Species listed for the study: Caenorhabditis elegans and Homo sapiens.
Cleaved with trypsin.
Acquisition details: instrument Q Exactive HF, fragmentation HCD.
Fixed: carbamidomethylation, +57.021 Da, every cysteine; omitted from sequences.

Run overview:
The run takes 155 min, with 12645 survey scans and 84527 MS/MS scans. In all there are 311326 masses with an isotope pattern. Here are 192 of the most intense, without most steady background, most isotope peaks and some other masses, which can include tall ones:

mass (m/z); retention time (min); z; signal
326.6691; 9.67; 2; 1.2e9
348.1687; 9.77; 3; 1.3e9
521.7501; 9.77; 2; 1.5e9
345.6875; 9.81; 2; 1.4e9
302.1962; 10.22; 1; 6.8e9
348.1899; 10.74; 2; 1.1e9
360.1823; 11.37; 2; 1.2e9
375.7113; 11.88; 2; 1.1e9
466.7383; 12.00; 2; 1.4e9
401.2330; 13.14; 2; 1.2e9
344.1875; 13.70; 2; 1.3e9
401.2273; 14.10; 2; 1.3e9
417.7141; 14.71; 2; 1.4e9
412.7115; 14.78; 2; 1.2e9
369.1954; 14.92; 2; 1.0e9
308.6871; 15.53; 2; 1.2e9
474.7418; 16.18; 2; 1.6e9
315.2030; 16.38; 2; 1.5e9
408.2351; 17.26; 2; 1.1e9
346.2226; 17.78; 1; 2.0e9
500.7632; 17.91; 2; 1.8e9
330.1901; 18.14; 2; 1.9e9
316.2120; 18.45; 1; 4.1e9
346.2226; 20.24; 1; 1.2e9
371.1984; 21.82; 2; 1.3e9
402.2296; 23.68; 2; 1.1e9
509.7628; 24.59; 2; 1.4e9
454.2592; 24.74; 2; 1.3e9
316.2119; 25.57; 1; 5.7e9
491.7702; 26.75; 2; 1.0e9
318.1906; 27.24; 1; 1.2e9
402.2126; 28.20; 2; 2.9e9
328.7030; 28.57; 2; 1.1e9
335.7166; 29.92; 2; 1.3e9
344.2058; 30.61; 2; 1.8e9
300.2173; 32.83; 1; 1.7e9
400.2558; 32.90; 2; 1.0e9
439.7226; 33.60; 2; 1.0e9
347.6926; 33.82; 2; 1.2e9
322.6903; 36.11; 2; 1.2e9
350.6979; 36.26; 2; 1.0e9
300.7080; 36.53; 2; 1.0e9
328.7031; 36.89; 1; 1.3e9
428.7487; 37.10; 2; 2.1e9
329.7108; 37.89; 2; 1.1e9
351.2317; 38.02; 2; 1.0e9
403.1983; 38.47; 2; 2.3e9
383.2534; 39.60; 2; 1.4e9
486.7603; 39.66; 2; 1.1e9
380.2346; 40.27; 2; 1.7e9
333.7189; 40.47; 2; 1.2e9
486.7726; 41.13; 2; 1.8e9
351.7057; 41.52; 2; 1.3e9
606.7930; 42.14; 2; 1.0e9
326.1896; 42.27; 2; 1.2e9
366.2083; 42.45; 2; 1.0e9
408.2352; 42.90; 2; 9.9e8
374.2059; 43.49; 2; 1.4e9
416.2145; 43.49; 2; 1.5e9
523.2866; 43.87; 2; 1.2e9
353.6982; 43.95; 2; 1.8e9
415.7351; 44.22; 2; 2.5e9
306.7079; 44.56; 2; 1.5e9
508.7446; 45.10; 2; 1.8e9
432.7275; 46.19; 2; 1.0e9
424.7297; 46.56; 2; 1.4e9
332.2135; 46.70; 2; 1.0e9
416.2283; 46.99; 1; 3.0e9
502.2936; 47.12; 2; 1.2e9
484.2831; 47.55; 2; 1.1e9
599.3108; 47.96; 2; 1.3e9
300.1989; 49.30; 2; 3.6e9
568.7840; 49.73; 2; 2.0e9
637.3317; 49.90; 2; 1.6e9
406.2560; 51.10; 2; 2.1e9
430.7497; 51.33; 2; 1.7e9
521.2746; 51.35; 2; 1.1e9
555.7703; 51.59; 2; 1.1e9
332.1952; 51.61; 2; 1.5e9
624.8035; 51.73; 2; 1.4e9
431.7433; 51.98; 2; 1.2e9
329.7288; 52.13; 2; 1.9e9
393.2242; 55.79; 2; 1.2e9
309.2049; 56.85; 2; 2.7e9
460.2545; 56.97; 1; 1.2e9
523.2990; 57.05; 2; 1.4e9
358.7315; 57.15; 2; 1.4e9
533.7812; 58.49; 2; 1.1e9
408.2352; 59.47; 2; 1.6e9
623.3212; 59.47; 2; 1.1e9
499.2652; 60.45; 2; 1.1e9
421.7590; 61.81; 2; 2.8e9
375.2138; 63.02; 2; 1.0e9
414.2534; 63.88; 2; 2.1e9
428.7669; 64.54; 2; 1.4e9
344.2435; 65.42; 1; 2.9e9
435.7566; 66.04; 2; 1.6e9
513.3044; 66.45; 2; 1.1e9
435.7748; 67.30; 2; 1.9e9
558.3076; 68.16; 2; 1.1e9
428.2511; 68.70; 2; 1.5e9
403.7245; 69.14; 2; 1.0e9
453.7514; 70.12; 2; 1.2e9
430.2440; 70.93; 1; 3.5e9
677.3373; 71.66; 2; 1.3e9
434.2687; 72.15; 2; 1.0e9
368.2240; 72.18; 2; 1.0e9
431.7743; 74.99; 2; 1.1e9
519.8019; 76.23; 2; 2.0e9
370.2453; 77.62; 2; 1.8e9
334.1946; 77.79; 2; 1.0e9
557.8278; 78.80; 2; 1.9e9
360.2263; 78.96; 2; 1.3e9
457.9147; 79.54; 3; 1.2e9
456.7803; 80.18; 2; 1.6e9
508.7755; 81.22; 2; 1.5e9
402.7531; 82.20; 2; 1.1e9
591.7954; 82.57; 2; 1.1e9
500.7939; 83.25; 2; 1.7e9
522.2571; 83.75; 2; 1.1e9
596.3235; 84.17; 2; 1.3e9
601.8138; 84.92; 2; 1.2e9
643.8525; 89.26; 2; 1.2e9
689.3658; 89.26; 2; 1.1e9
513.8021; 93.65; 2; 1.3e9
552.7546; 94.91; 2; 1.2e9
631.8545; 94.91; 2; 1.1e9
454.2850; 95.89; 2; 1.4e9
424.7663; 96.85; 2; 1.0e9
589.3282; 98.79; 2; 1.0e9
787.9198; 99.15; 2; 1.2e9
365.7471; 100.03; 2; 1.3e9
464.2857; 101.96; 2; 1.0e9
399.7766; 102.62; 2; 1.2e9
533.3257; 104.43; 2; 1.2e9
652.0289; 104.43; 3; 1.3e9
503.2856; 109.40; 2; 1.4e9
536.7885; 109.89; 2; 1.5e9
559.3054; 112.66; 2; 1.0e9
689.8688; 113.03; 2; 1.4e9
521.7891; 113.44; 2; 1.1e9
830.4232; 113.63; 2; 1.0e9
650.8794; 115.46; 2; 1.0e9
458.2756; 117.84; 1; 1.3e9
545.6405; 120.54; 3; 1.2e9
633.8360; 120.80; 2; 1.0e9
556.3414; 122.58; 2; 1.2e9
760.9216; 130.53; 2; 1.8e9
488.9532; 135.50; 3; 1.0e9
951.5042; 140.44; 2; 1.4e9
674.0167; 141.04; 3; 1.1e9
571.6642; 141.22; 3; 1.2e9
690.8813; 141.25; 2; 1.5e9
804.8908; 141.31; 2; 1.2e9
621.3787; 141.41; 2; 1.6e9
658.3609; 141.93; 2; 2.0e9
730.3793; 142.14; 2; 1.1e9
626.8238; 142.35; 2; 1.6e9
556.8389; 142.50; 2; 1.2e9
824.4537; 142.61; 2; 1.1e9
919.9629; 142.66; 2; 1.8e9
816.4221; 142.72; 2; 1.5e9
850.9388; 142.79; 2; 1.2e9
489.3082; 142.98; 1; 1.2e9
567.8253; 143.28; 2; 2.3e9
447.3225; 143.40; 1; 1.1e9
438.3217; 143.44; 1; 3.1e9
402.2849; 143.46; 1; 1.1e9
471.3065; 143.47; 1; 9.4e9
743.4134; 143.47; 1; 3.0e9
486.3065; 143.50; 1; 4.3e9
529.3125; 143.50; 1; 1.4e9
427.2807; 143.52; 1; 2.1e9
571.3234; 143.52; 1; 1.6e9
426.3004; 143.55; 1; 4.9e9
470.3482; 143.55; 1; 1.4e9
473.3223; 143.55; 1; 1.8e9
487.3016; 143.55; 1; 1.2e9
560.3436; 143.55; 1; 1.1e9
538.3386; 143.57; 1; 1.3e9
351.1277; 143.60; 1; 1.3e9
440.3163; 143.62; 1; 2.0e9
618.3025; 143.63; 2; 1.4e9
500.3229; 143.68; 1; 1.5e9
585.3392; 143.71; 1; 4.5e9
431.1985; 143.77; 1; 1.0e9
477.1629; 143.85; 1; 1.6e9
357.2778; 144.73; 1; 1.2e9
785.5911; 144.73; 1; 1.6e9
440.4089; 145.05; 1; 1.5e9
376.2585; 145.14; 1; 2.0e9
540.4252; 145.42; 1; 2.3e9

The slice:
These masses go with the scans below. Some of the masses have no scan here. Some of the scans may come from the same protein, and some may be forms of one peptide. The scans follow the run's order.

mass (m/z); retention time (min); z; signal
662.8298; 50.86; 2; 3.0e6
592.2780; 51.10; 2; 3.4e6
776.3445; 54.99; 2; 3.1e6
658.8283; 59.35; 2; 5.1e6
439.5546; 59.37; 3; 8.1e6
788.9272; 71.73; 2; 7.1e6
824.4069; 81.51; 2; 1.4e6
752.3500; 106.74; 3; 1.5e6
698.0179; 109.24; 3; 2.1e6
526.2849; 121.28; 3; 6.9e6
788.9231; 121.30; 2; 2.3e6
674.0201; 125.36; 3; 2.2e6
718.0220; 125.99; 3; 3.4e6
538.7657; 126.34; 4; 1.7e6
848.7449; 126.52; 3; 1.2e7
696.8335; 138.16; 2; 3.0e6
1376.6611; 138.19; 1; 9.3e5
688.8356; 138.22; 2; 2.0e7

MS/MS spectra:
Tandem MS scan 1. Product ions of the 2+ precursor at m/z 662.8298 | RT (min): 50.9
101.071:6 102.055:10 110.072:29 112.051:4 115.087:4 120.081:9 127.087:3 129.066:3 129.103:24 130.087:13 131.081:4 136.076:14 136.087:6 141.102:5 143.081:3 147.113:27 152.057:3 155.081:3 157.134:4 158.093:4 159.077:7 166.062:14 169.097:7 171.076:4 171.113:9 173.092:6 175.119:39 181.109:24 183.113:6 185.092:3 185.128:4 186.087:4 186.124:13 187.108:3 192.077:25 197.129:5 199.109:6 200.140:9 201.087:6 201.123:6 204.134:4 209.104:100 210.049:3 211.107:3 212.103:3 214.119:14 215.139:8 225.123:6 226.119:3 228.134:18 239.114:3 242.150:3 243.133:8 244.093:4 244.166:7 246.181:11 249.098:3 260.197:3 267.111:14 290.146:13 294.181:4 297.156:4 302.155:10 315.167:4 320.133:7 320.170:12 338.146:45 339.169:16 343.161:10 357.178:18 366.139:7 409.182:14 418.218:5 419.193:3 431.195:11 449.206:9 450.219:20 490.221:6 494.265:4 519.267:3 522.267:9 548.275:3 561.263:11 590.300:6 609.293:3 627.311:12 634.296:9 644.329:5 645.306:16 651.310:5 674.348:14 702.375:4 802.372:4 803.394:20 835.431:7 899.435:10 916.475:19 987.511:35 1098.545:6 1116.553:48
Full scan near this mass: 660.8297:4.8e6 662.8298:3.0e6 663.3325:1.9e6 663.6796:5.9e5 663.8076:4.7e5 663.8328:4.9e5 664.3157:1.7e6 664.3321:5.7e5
First choice: AHEALELAAEDR
Conf.: almost certain
Peak identities:
mz,ion
102.055,immonium E
110.072,immonium H
115.087,internal-AA-CO
143.081,internal-AA
157.134,internal-AL-CO
158.093,y1-NH3
173.092,internal-EA-CO
175.119,y1
181.109,a2
185.128,internal-AL
201.087,internal-EA
209.104,b2
215.139,internal-LE-CO
225.123,internal-LE-H2O
239.114,internal-HE-CO
243.133,internal-LE
249.098,internal-HE-H2O
267.111,internal-HE
290.146,y2
320.133,b3-H2O
338.146,b3
409.182,b4
418.218,b8(2+)
419.193,y3
490.221,y4
494.265,y9(2+)
522.267,b5
561.263,y5
627.311,y11(2+)
651.310,b6
674.348,y6
803.394,y7
835.431,b8
916.475,y8
987.511,y9
1098.545,y10-H2O
1116.553,y10

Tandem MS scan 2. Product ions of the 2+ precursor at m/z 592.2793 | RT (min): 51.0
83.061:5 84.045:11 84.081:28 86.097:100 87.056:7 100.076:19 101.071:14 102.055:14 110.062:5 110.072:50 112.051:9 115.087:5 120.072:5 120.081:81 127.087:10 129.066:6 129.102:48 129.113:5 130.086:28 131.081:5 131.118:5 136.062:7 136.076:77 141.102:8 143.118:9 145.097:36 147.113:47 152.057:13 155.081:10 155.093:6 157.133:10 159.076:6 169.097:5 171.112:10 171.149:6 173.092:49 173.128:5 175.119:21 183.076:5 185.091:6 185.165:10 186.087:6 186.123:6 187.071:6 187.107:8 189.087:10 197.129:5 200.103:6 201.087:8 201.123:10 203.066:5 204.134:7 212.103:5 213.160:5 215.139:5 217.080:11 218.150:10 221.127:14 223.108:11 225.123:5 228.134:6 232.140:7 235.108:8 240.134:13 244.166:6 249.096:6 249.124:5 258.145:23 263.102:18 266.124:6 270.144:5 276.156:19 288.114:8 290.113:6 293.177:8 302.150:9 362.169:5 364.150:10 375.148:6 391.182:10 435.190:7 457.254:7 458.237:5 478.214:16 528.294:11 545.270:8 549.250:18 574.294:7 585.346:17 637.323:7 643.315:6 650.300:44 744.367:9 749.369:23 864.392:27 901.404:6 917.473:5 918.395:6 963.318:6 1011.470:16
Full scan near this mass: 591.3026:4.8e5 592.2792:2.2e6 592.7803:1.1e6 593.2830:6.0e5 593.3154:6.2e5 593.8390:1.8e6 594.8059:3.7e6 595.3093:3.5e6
First choice: ATFDVTASDEK
Conf.: almost certain
Peak identities:
mz,ion
84.045,immonium E-H2O
84.081,immonium K-NH3
102.055,immonium E
120.081,immonium F
129.102,y1-H2O
130.086,y1-NH3
145.097,a2
147.113,y1
155.081,b2-H2O
173.092,b2
258.145,y2-H2O
266.124,y5-H2O(2+)
276.156,y2
302.150,b3-H2O
362.169,internal-FDV
364.150,internal-TFD
391.182,y3
435.190,b4
478.214,y4
549.250,y5
650.300,y6
749.369,y7
864.392,y8
1011.470,y9

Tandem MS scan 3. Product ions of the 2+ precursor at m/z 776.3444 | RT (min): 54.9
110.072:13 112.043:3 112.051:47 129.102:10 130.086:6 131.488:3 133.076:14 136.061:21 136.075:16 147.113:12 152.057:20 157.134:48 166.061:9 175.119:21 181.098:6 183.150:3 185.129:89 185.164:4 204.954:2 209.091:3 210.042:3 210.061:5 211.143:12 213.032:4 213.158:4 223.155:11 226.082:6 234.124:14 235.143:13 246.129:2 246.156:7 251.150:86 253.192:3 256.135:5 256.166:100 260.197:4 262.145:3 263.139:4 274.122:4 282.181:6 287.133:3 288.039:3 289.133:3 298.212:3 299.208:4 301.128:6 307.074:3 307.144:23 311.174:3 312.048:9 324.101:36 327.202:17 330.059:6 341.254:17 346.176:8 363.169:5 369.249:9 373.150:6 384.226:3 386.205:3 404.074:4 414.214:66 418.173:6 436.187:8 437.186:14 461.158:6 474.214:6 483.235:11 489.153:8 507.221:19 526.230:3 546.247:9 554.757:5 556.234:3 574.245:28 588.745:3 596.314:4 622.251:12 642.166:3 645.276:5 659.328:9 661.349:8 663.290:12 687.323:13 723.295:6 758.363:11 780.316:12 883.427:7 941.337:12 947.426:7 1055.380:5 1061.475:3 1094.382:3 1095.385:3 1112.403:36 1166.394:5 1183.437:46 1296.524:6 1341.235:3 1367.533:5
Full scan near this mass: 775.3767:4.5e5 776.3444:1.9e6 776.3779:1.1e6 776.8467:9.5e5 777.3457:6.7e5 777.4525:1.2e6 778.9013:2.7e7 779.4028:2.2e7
First choice: LAAIAGN[+0.9840]CGTDAECK
Conf.: highly likely
Peak identities:
mz,ion
129.102,y1-H2O
130.086,y1-NH3
147.113,y1
157.134,a2
185.129,b2
256.166,b3
289.133,y2-H2O
307.144,y2
327.202,internal-AAIA
341.254,a4
369.249,b4
418.173,y3-H2O
436.187,y3
507.221,y4
622.251,y5
723.295,y6
780.316,y7
1055.380,y9
1094.382,y10-H2O
1095.385,y10-H2O iso1
1112.403,y10
1183.437,y11
1296.524,y12

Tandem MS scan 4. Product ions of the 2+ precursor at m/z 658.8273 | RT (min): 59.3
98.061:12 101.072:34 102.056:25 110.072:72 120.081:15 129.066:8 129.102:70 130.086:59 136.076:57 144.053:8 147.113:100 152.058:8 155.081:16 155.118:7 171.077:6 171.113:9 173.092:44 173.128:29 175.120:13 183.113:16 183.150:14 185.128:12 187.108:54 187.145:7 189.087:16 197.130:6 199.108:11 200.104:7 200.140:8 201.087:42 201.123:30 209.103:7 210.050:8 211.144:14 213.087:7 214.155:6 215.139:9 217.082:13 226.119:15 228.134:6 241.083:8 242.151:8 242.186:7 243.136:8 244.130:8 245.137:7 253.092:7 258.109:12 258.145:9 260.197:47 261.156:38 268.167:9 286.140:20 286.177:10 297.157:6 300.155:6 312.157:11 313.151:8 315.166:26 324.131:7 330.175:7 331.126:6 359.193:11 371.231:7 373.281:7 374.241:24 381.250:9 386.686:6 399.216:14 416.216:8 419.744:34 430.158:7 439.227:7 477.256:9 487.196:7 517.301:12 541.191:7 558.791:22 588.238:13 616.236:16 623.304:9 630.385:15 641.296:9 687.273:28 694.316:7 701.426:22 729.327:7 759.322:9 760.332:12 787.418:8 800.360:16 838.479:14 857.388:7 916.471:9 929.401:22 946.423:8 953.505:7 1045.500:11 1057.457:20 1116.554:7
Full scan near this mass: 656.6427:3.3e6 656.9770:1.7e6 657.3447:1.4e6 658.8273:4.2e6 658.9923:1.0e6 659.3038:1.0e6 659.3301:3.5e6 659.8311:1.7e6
First choice: AEYDHAIEQIK
Conf.: almost certain
Peak identities:
mz,ion
101.072,immonium Q
102.056,immonium E
110.072,immonium H
129.102,y1-H2O
130.086,y1-NH3
136.076,immonium Y
147.113,y1
173.092,a2
185.128,internal-AI
201.087,b2
209.103,internal-HA
214.155,internal-QI-CO
215.139,internal-IE-CO
242.151,internal-QI
242.186,y2-H2O
243.136,internal-IE
253.092,internal-DH
258.109,internal-EQ
260.197,y2
324.131,internal-DHA
371.231,y3-NH3
419.744,y7(2+)
477.256,y8(2+)
487.196,internal-YDHA
517.301,y4
558.791,y9(2+)
588.238,a5
616.236,b5
623.304,y10(2+)
630.385,y5
687.273,b6
701.426,y6
800.360,b7
838.479,y7
929.401,b8
953.505,y8
1057.457,b9

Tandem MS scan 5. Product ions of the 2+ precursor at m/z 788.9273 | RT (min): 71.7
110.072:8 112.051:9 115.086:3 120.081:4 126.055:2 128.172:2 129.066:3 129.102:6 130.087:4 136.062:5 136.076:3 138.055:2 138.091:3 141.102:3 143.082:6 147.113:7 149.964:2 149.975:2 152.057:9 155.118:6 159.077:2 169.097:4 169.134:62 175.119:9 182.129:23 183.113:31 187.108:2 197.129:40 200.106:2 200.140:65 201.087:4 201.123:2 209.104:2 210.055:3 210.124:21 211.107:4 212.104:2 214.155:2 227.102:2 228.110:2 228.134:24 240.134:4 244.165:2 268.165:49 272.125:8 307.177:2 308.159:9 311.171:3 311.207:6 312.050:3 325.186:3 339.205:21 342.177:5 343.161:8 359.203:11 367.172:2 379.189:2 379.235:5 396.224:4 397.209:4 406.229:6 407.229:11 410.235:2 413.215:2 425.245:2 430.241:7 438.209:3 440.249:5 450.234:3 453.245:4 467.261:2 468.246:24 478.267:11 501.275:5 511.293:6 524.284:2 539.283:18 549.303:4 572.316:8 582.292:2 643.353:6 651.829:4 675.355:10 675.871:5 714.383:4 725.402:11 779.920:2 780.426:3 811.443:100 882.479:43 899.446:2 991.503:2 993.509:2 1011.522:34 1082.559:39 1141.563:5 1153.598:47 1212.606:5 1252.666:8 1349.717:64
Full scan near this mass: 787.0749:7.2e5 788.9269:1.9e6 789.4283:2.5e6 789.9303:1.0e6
First choice: QVPVAAEAPAAAAAPSR
Conf.: almost certain
Peak identities:
mz,ion
115.086,internal-AA-CO
141.102,internal-AP-CO
143.082,internal-AA
169.097,internal-AP
169.134,internal-VP-CO
175.119,y1
197.129,internal-VP
200.140,a2
201.087,internal-AE
210.124,b2-H2O
211.107,b2-NH3
228.134,b2
240.134,internal-APA
268.165,internal-PVA
272.125,internal-AAE
307.177,b3-H2O
308.159,b3-NH3
311.171,internal-APAA
325.186,b3
339.205,internal-PVAA
342.177,y3-NH3
343.161,internal-AAEA
359.203,y3
406.229,y9(2+)
407.229,b4-NH3
413.215,y4-NH3
430.241,y4
453.245,internal-PAAAAA
468.246,internal-PVAAE
478.267,b5-NH3
501.275,y5
539.283,internal-PVAAEA
549.303,b6-NH3
572.316,y6
643.353,y7
675.355,y15(2+)
714.383,y8
779.920,precursor-H2O(2+)
780.426,precursor-H2O(2+) iso1
811.443,y9
882.479,y10
993.509,y11-H2O
1011.522,y11
1082.559,y12
1153.598,y13
1252.666,y14
1349.717,y15

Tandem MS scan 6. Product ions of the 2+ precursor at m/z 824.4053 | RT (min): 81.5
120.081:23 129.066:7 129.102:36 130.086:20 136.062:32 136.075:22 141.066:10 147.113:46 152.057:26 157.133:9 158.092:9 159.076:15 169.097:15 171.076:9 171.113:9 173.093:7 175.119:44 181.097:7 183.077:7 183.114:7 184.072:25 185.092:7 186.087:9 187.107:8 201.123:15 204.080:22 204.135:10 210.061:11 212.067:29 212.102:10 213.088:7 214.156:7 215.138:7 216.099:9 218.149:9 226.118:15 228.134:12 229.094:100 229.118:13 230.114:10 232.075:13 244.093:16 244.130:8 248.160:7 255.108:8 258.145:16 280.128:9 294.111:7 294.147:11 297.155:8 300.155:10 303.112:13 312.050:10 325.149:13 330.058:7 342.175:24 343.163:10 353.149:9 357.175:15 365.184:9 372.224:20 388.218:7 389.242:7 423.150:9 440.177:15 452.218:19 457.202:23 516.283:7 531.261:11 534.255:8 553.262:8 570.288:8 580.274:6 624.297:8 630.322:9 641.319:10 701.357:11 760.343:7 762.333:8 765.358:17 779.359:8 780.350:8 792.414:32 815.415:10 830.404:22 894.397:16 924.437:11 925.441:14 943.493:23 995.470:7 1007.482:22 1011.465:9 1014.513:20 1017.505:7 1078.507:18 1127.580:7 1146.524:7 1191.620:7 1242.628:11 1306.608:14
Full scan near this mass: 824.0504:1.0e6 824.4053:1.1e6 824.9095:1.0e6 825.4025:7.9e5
First choice: NNIDLALEANQSAM[+15.9949]K
Conf.: almost certain
Peak identities:
mz,ion
129.102,y1-H2O
130.086,y1-NH3
147.113,y1
212.067,b2-NH3
229.094,b2
294.147,y2
300.155,internal-DLA
325.149,b3-NH3
342.175,b3
343.163,internal-NID
365.184,y3
388.218,y4-CH4SO
440.177,b4-NH3
452.218,y4
457.202,b4
531.261,y10-NH3(2+)
553.262,b5-NH3
570.288,b5
580.274,y5
624.297,b6-NH3
630.322,y6-CH4SO
641.319,b6
701.357,y13-H2O(2+)
765.358,y7
830.404,y8-CH4SO
894.397,y8
1007.482,y9
1014.513,y10-CH4SO
1078.507,y10
1191.620,y11
1242.628,y12-CH4SO
1306.608,y12

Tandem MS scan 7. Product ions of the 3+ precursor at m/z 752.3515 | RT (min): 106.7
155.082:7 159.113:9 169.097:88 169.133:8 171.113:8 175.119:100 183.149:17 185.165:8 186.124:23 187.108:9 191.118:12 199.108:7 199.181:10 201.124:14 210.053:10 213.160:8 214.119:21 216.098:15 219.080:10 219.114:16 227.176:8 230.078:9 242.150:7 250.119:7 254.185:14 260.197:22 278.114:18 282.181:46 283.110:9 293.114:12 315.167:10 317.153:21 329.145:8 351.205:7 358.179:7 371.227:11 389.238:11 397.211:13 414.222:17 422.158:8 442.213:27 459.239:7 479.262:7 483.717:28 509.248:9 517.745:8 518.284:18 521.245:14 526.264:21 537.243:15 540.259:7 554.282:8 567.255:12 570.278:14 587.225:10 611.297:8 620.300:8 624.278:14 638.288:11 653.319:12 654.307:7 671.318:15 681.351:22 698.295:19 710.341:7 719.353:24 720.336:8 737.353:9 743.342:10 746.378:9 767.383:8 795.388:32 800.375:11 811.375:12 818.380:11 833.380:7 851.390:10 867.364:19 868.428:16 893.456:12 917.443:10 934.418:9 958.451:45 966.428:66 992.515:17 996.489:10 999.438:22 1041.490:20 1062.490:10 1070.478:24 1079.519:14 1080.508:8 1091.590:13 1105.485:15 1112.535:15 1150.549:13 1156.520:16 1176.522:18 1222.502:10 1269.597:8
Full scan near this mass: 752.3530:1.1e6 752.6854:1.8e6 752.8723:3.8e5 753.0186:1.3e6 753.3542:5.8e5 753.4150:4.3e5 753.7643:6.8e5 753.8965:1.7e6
First choice: VNDAHSINDLAM[+15.9949]YNYEELK
Conf.: almost certain
Peak identities:
mz,ion
186.124,a2
214.119,b2
260.197,y2
315.167,internal-SIN
329.145,b3
371.227,y3-H2O
389.238,y3
422.158,internal-YEE
483.717,b9(2+)
509.248,a5
518.284,y4
537.243,b5
540.259,b10(2+)
567.255,b11-NH3(2+)
624.278,b6
681.351,y5
719.353,b7-H2O
720.336,b7-NH3
737.353,b7
795.388,y6
833.380,b8-H2O
851.390,b8
958.451,y7
966.428,b9
1041.490,y8-CH4SO
1062.490,b10-NH3
1079.519,b10
1105.485,y8
1150.549,b11
1176.522,y9

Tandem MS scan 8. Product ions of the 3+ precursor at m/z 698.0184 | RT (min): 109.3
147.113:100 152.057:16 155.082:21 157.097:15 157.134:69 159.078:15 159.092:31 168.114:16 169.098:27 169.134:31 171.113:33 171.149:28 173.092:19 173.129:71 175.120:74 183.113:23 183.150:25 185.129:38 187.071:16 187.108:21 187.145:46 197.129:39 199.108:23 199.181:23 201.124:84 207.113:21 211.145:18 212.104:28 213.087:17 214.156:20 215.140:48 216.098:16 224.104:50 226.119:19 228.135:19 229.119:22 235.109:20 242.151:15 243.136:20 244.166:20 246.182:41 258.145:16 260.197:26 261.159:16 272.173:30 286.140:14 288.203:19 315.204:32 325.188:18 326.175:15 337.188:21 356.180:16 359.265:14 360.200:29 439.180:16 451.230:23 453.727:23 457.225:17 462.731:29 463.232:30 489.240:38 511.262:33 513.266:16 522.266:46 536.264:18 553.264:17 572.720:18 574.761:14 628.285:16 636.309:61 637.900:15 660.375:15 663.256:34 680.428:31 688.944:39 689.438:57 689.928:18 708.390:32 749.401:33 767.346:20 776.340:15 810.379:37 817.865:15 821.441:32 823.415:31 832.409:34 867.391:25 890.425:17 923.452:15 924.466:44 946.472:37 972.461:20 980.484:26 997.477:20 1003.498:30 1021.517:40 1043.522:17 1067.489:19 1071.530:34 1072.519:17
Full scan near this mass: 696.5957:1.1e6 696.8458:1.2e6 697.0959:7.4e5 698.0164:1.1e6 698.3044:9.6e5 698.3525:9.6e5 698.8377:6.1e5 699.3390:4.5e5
First choice: VTIDDRHSFPTN[+0.9840]SFDIVK
Conf.: highly likely
Peak identities:
mz,ion
147.113,y1
173.129,a2
183.113,b2-H2O
201.124,b2
246.182,y2
359.265,y3
453.727,b8-H2O(2+)
462.731,b8(2+)
463.232,b8(2+) iso1
511.262,y9(2+)
536.264,b9(2+)
708.390,y6
823.415,y7
832.409,y14(2+)
867.391,b15(2+)
924.466,b8
946.472,y16(2+)
1003.498,y9-H2O
1021.517,y9
1043.522,a9
1071.530,b9

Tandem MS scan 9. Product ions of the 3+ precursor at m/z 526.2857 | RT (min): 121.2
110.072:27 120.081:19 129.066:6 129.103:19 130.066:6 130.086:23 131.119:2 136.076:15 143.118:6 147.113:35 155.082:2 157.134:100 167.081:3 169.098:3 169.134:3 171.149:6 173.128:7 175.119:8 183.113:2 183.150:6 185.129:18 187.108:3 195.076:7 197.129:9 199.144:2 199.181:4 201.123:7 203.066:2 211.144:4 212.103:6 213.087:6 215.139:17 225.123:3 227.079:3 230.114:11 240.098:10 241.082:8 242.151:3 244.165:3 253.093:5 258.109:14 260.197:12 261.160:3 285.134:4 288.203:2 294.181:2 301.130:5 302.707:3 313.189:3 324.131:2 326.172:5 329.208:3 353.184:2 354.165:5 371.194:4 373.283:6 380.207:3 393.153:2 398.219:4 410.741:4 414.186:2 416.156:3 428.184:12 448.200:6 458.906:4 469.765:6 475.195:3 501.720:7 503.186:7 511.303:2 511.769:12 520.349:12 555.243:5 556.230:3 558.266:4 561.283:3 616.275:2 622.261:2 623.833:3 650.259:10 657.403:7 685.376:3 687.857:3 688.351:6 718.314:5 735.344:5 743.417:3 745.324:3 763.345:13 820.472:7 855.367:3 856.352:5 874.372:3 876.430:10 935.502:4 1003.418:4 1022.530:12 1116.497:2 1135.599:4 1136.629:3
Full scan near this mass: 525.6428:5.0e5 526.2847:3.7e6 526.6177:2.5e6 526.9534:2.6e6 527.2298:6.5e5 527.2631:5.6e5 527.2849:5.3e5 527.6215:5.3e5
First choice: AIQEISDYHFLIK
Conf.: almost certain
Peak identities:
mz,ion
110.072,immonium H
120.081,immonium F
129.103,y1-H2O
130.086,y1-NH3
136.076,immonium Y
147.113,y1
157.134,a2
173.128,internal-IS-CO
183.113,internal-IS-H2O
185.129,b2
201.123,internal-IS
203.066,internal-SD
230.114,internal-QE-CO
240.098,internal-QE-H2O
242.151,internal-IQ
258.109,internal-QE
260.197,y2
261.160,internal-FL
285.134,internal-HF
301.130,internal-YH
313.189,b3
329.208,y5(2+)
353.184,internal-IQE-H2O
371.194,internal-IQE
373.283,y3
398.219,internal-HFL
410.741,y6(2+)
416.156,internal-DYH
448.200,internal-YHF
503.186,internal-SDYH
511.303,internal-HFLI
511.769,y8(2+)
520.349,y4
561.283,internal-YHFL
623.833,y10-H2O(2+)
657.403,y5
687.857,y11-H2O(2+)
688.351,y11-NH3(2+)
820.472,y6
935.502,y7
1022.530,y8

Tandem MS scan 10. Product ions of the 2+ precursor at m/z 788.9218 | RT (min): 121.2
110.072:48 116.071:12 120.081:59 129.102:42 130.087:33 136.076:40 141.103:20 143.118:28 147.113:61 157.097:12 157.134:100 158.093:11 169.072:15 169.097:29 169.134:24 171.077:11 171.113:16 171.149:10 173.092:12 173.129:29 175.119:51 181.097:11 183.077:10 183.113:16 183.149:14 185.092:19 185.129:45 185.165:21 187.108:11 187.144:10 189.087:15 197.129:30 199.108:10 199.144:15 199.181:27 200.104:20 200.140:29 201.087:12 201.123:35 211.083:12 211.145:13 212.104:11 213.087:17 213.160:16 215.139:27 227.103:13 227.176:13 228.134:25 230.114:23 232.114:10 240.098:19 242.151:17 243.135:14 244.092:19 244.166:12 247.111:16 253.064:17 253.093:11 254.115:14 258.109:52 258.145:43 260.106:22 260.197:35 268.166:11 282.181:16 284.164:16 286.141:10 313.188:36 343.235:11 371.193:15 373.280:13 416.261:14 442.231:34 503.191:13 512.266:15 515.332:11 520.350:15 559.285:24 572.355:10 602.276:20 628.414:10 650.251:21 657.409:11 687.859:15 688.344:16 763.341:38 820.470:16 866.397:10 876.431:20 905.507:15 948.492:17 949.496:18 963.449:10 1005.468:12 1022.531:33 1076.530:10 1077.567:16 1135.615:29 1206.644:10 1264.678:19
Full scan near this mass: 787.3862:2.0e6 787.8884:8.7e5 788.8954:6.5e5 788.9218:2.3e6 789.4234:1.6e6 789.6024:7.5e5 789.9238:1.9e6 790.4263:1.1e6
Same neutral mass as scan 9, in a different charge state and at about the same time. Shared peaks include scan 9's b3, y1, y2, y3, y4, y5, y6 and y8.
First choice: AIQEISDYHFLIK
Conf.: almost certain
Peak identities:
mz,ion
110.072,immonium H
120.081,immonium F
129.102,y1-H2O
130.087,y1-NH3
136.076,immonium Y
147.113,y1
157.134,a2
185.129,b2
260.197,y2
313.188,b3
371.193,internal-IQE
373.280,y3
442.231,b4
503.191,internal-SDYH
520.350,y4
657.409,y5
687.859,y11-H2O(2+)
688.344,y11-NH3(2+)
820.470,y6
1022.531,y8
1135.615,y9

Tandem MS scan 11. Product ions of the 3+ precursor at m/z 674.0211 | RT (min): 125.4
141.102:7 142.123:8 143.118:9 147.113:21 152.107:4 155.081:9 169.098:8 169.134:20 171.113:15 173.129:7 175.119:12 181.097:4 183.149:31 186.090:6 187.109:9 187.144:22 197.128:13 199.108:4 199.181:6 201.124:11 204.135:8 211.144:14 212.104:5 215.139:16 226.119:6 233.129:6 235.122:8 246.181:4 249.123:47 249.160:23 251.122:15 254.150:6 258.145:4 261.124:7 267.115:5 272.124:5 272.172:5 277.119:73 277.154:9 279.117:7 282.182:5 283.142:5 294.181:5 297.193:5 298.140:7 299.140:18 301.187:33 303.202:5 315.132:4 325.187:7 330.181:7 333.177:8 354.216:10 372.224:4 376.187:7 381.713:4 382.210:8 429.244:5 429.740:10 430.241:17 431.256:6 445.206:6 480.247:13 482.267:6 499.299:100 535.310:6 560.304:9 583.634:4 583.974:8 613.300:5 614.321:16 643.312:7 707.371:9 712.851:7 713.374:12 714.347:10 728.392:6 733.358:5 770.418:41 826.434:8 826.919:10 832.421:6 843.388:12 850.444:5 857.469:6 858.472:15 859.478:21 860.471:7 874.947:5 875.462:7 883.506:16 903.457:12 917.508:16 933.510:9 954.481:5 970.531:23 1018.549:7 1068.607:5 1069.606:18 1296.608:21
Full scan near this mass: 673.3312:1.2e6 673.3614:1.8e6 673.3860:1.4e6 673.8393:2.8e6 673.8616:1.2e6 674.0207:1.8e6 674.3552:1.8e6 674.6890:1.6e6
First choice: LTGPAGVKPNEIEAYFGEK
Conf.: almost certain
Peak identities:
mz,ion
147.113,y1
187.144,a2
197.128,b2-H2O
215.139,b2
254.150,b3-H2O
258.145,y2-H2O
333.177,y3
480.247,y4
583.634,y16(3+)
583.974,y16(3+) iso1
643.312,y5
712.851,y12(2+)
714.347,y6
843.388,y7
874.947,y16(2+)
903.457,y17(2+)
1296.608,y11

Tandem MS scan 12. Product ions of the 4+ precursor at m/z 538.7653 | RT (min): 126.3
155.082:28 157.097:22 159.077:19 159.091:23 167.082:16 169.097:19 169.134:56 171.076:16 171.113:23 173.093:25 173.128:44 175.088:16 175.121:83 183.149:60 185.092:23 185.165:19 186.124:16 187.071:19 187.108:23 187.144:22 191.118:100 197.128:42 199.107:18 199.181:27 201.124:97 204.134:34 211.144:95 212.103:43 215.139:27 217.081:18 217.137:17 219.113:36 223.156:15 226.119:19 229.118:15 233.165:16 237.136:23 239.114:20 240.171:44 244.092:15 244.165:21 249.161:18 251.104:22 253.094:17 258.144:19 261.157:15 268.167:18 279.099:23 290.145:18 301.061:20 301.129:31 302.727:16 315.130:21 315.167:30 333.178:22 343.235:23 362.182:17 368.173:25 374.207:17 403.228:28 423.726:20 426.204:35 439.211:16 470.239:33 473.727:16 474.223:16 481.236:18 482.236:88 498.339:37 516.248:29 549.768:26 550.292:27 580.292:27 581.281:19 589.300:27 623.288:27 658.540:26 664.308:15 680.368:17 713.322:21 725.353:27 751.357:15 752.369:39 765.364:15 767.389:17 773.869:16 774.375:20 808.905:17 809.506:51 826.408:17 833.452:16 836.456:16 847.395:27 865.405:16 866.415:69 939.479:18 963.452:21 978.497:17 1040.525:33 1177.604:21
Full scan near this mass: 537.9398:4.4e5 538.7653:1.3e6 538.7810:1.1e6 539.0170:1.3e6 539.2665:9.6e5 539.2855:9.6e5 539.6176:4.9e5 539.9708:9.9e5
First choice: FATTDYLYHTLLDQHEGK
Conf.: almost certain
Peak identities:
mz,ion
186.124,y2-H2O
187.108,y2-NH3
191.118,a2
204.134,y2
219.113,b2
315.167,y3-H2O
333.178,y3
470.239,y4
580.292,y5-H2O
589.300,y10(2+)
713.322,y6
808.905,y13(2+)
826.408,y7
866.415,y14(2+)
939.479,y8
1040.525,y9
1177.604,y10

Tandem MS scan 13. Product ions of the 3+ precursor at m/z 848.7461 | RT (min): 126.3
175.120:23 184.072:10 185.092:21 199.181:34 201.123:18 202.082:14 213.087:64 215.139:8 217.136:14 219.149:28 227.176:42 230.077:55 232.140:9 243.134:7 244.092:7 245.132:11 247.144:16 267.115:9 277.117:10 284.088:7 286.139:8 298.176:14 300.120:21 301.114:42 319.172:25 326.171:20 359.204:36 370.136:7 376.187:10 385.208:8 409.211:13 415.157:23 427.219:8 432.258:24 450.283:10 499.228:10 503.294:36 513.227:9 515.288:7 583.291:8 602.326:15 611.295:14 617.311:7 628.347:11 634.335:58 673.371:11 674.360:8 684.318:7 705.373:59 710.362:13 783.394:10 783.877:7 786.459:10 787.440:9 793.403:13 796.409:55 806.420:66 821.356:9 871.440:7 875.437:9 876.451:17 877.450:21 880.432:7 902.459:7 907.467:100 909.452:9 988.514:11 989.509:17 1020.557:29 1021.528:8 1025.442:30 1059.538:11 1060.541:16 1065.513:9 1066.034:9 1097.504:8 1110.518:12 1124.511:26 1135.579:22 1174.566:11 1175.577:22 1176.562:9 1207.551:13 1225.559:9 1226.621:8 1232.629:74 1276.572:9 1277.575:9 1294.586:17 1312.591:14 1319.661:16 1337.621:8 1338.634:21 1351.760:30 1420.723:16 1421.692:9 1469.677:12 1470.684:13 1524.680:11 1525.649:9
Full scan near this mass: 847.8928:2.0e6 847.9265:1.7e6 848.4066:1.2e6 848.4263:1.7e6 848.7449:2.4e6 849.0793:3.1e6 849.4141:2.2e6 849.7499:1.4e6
First choice: NDANPATHGFVTSPDITTAMAISGR
Conf.: almost certain
Peak identities:
mz,ion
175.120,y1
185.092,internal-SP
201.123,internal-VT
202.082,a2
213.087,internal-PD
215.139,internal-IT
219.149,internal-FV-CO
230.077,b2
232.140,y2
247.144,internal-FV
284.088,b3-NH3
286.139,internal-TSP
300.120,internal-SPD
301.114,b3
319.172,y3
326.171,internal-PDI
385.208,internal-VTSP
415.157,b4
427.219,internal-PDIT
432.258,y4
503.294,y5
513.227,b10(2+)
611.295,internal-PATHGF
617.311,y6-NH3
634.335,y6
705.373,y7
806.420,y8
821.356,b8
907.467,y9
1020.557,y10
1025.442,b10
1124.511,b11
1135.579,y11
1176.562,b24-H2O(2+)
1207.551,b12-H2O
1225.559,b12
1232.629,y12
1294.586,b13-H2O
1312.591,b13
1319.661,y13
1420.723,y14
1524.680,b15

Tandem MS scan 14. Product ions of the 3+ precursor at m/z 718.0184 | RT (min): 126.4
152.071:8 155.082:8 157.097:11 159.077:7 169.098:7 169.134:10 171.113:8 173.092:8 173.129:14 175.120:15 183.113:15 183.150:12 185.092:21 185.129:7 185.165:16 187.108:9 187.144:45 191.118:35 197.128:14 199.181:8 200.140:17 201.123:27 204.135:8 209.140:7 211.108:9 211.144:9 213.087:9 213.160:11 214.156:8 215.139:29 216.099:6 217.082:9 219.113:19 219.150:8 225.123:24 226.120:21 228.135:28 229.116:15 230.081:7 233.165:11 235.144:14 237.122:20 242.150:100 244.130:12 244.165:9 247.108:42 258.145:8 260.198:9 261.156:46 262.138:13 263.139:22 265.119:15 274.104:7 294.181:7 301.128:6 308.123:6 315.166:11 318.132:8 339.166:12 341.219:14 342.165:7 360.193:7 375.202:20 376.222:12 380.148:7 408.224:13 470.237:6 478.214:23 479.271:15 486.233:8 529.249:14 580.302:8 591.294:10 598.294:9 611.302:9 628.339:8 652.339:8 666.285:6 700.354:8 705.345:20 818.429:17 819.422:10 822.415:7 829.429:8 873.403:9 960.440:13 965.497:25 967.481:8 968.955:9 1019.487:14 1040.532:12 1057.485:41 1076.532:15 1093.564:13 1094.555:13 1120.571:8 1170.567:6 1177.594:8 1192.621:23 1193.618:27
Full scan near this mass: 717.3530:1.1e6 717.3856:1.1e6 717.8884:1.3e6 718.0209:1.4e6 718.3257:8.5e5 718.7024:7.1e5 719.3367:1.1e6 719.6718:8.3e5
Same neutral mass as scan 12, at another charge and at about the same time. Shared peaks include that scan's b2, y2, y4, y9 and y10.
First choice: FATTDYLYHTLLDQHEGK
Conf.: highly likely
Peak identities:
mz,ion
187.108,y2-NH3
191.118,a2
204.135,y2
219.113,b2
315.166,y3-H2O
470.237,y4
580.302,y10-H2O(2+)
598.294,y5
967.481,y16(2+)
1040.532,y9
1177.594,y10

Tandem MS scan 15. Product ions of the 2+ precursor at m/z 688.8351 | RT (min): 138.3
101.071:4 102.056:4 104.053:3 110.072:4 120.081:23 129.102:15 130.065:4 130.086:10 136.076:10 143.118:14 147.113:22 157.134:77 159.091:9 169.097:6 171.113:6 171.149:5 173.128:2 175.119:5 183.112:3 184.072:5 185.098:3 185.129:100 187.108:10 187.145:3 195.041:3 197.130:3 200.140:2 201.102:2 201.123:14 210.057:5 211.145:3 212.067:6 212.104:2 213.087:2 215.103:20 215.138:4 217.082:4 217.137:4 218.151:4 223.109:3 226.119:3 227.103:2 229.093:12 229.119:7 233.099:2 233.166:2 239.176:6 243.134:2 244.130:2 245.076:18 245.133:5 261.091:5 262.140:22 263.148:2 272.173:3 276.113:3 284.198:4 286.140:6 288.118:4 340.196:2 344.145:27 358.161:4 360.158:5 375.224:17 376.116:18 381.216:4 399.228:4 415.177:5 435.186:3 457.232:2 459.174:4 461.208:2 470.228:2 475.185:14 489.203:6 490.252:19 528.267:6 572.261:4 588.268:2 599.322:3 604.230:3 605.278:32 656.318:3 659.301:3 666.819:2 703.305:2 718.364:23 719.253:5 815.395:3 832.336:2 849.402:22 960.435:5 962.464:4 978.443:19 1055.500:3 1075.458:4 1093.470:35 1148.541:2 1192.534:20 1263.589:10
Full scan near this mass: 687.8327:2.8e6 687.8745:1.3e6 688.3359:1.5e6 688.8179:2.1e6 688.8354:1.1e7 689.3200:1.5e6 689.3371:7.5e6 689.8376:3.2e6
First choice: LAVDEMIDDLDK
Conf.: almost certain
Peak identities:
mz,ion
102.056,immonium E
104.053,immonium M
129.102,y1-H2O
130.086,y1-NH3
143.118,internal-AV-CO
147.113,y1
157.134,a2
171.113,internal-AV
185.129,b2
187.108,internal-VD-CO
201.123,internal-ID-CO
215.103,internal-VD
217.082,internal-DE-CO
217.137,internal-MI-CO
229.119,internal-ID
244.130,y2-H2O
245.076,internal-DE
245.133,internal-MI
261.091,internal-EM
262.140,y2
284.198,b3
286.140,internal-AVD
344.145,internal-VDE
360.158,internal-MID
375.224,y3
376.116,internal-DEM
381.216,b4-H2O
399.228,b4
457.232,internal-IDDL
459.174,internal-DDLD
475.185,internal-VDEM
489.203,internal-DEMI
490.252,y4
528.267,b5
588.268,y10-NH3(2+)
605.278,y5
659.301,b6
718.364,y6
849.402,y7
960.435,y8-H2O
978.443,y8
1075.458,y9-H2O
1093.470,y9
1192.534,y10
1263.589,y11

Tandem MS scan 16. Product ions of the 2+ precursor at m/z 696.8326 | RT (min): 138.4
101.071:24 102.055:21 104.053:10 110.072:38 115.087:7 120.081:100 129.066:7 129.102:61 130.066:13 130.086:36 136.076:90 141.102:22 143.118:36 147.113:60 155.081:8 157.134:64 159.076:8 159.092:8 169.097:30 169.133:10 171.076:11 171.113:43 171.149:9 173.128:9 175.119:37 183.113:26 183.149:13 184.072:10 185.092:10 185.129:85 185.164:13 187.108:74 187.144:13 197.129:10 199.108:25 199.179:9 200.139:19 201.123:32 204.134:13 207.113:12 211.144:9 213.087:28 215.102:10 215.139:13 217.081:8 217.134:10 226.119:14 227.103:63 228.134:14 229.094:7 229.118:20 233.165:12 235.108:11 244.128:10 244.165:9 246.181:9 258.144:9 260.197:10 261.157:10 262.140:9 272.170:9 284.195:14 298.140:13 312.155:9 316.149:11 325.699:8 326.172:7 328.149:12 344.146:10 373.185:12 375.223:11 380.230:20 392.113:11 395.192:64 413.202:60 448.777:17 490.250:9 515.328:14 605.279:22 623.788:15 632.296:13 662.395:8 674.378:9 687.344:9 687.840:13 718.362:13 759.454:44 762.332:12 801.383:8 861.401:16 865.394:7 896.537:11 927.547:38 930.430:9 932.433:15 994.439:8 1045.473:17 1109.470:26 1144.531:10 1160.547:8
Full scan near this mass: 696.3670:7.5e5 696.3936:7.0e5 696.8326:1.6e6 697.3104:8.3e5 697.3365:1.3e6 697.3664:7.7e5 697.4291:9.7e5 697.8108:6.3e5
Compared with scan 15, this peptide measures about 15.99 Da heavier. Recurring here: scan 15's b2, b3, y1, y2, y3, y4, y5 and y6. Shifted by that mass: that scan's y7 to 865.394, y8 to 994.439, y9 to 1109.470.
First choice: LAVDEM[+15.9949]IDDLDK
Conf.: almost certain
Peak identities:
mz,ion
102.055,immonium E
104.053,immonium M
129.102,y1-H2O
130.086,y1-NH3
147.113,y1
157.134,a2
185.129,b2
244.128,y2-H2O
262.140,y2
284.195,b3
375.223,y3
490.250,y4
605.279,y5
718.362,y6
865.394,y7
994.439,y8
1045.473,y9-CH4SO
1109.470,y9
1144.531,y10-CH4SO

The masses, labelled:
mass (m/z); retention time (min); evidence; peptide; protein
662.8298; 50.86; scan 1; AHEALELAAEDR; pqn-87
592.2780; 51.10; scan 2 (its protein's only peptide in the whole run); ATFDVTASDEK; famp-1 (rests on one peptide)
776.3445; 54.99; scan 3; LAAIAGN[+0.9840]CGTDAECK; Disease resistance R13L4/SHOC-2-like LRR domain-containing protein (Q95ZS5)
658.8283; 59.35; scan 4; AEYDHAIEQIK; pqn-87
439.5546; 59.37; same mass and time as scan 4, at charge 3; AEYDHAIEQIK; pqn-87
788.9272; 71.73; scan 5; QVPVAAEAPAAAAAPSR; pqn-87
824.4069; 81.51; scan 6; NNIDLALEANQSAM[+15.9949]K; pqn-87
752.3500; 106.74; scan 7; VNDAHSINDLAM[+15.9949]YNYEELK; kmo-1
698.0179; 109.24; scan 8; VTIDDRHSFPTN[+0.9840]SFDIVK; trap-2
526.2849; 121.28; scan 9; AIQEISDYHFLIK; ugt-49
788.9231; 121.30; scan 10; AIQEISDYHFLIK; ugt-49
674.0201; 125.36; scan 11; LTGPAGVKPNEIEAYFGEK; pqn-87
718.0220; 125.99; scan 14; FATTDYLYHTLLDQHEGK; dcr-1
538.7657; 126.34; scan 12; FATTDYLYHTLLDQHEGK; dcr-1
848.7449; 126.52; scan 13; NDANPATHGFVTSPDITTAMAISGR; aco-2
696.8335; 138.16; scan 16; LAVDEM[+15.9949]IDDLDK; famh-136
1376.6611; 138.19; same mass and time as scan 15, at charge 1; LAVDEMIDDLDK; famh-136
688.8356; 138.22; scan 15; LAVDEMIDDLDK; famh-136

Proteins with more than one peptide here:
- Scans 1, 4, 5, 6 and 11: 5 peptides of MATH domain-containing protein (pqn-87, G2HK03). These scans cover residues 88-106, 336-350, 925-936, 1152-1162 and 1227-1243 of its 1485 residues.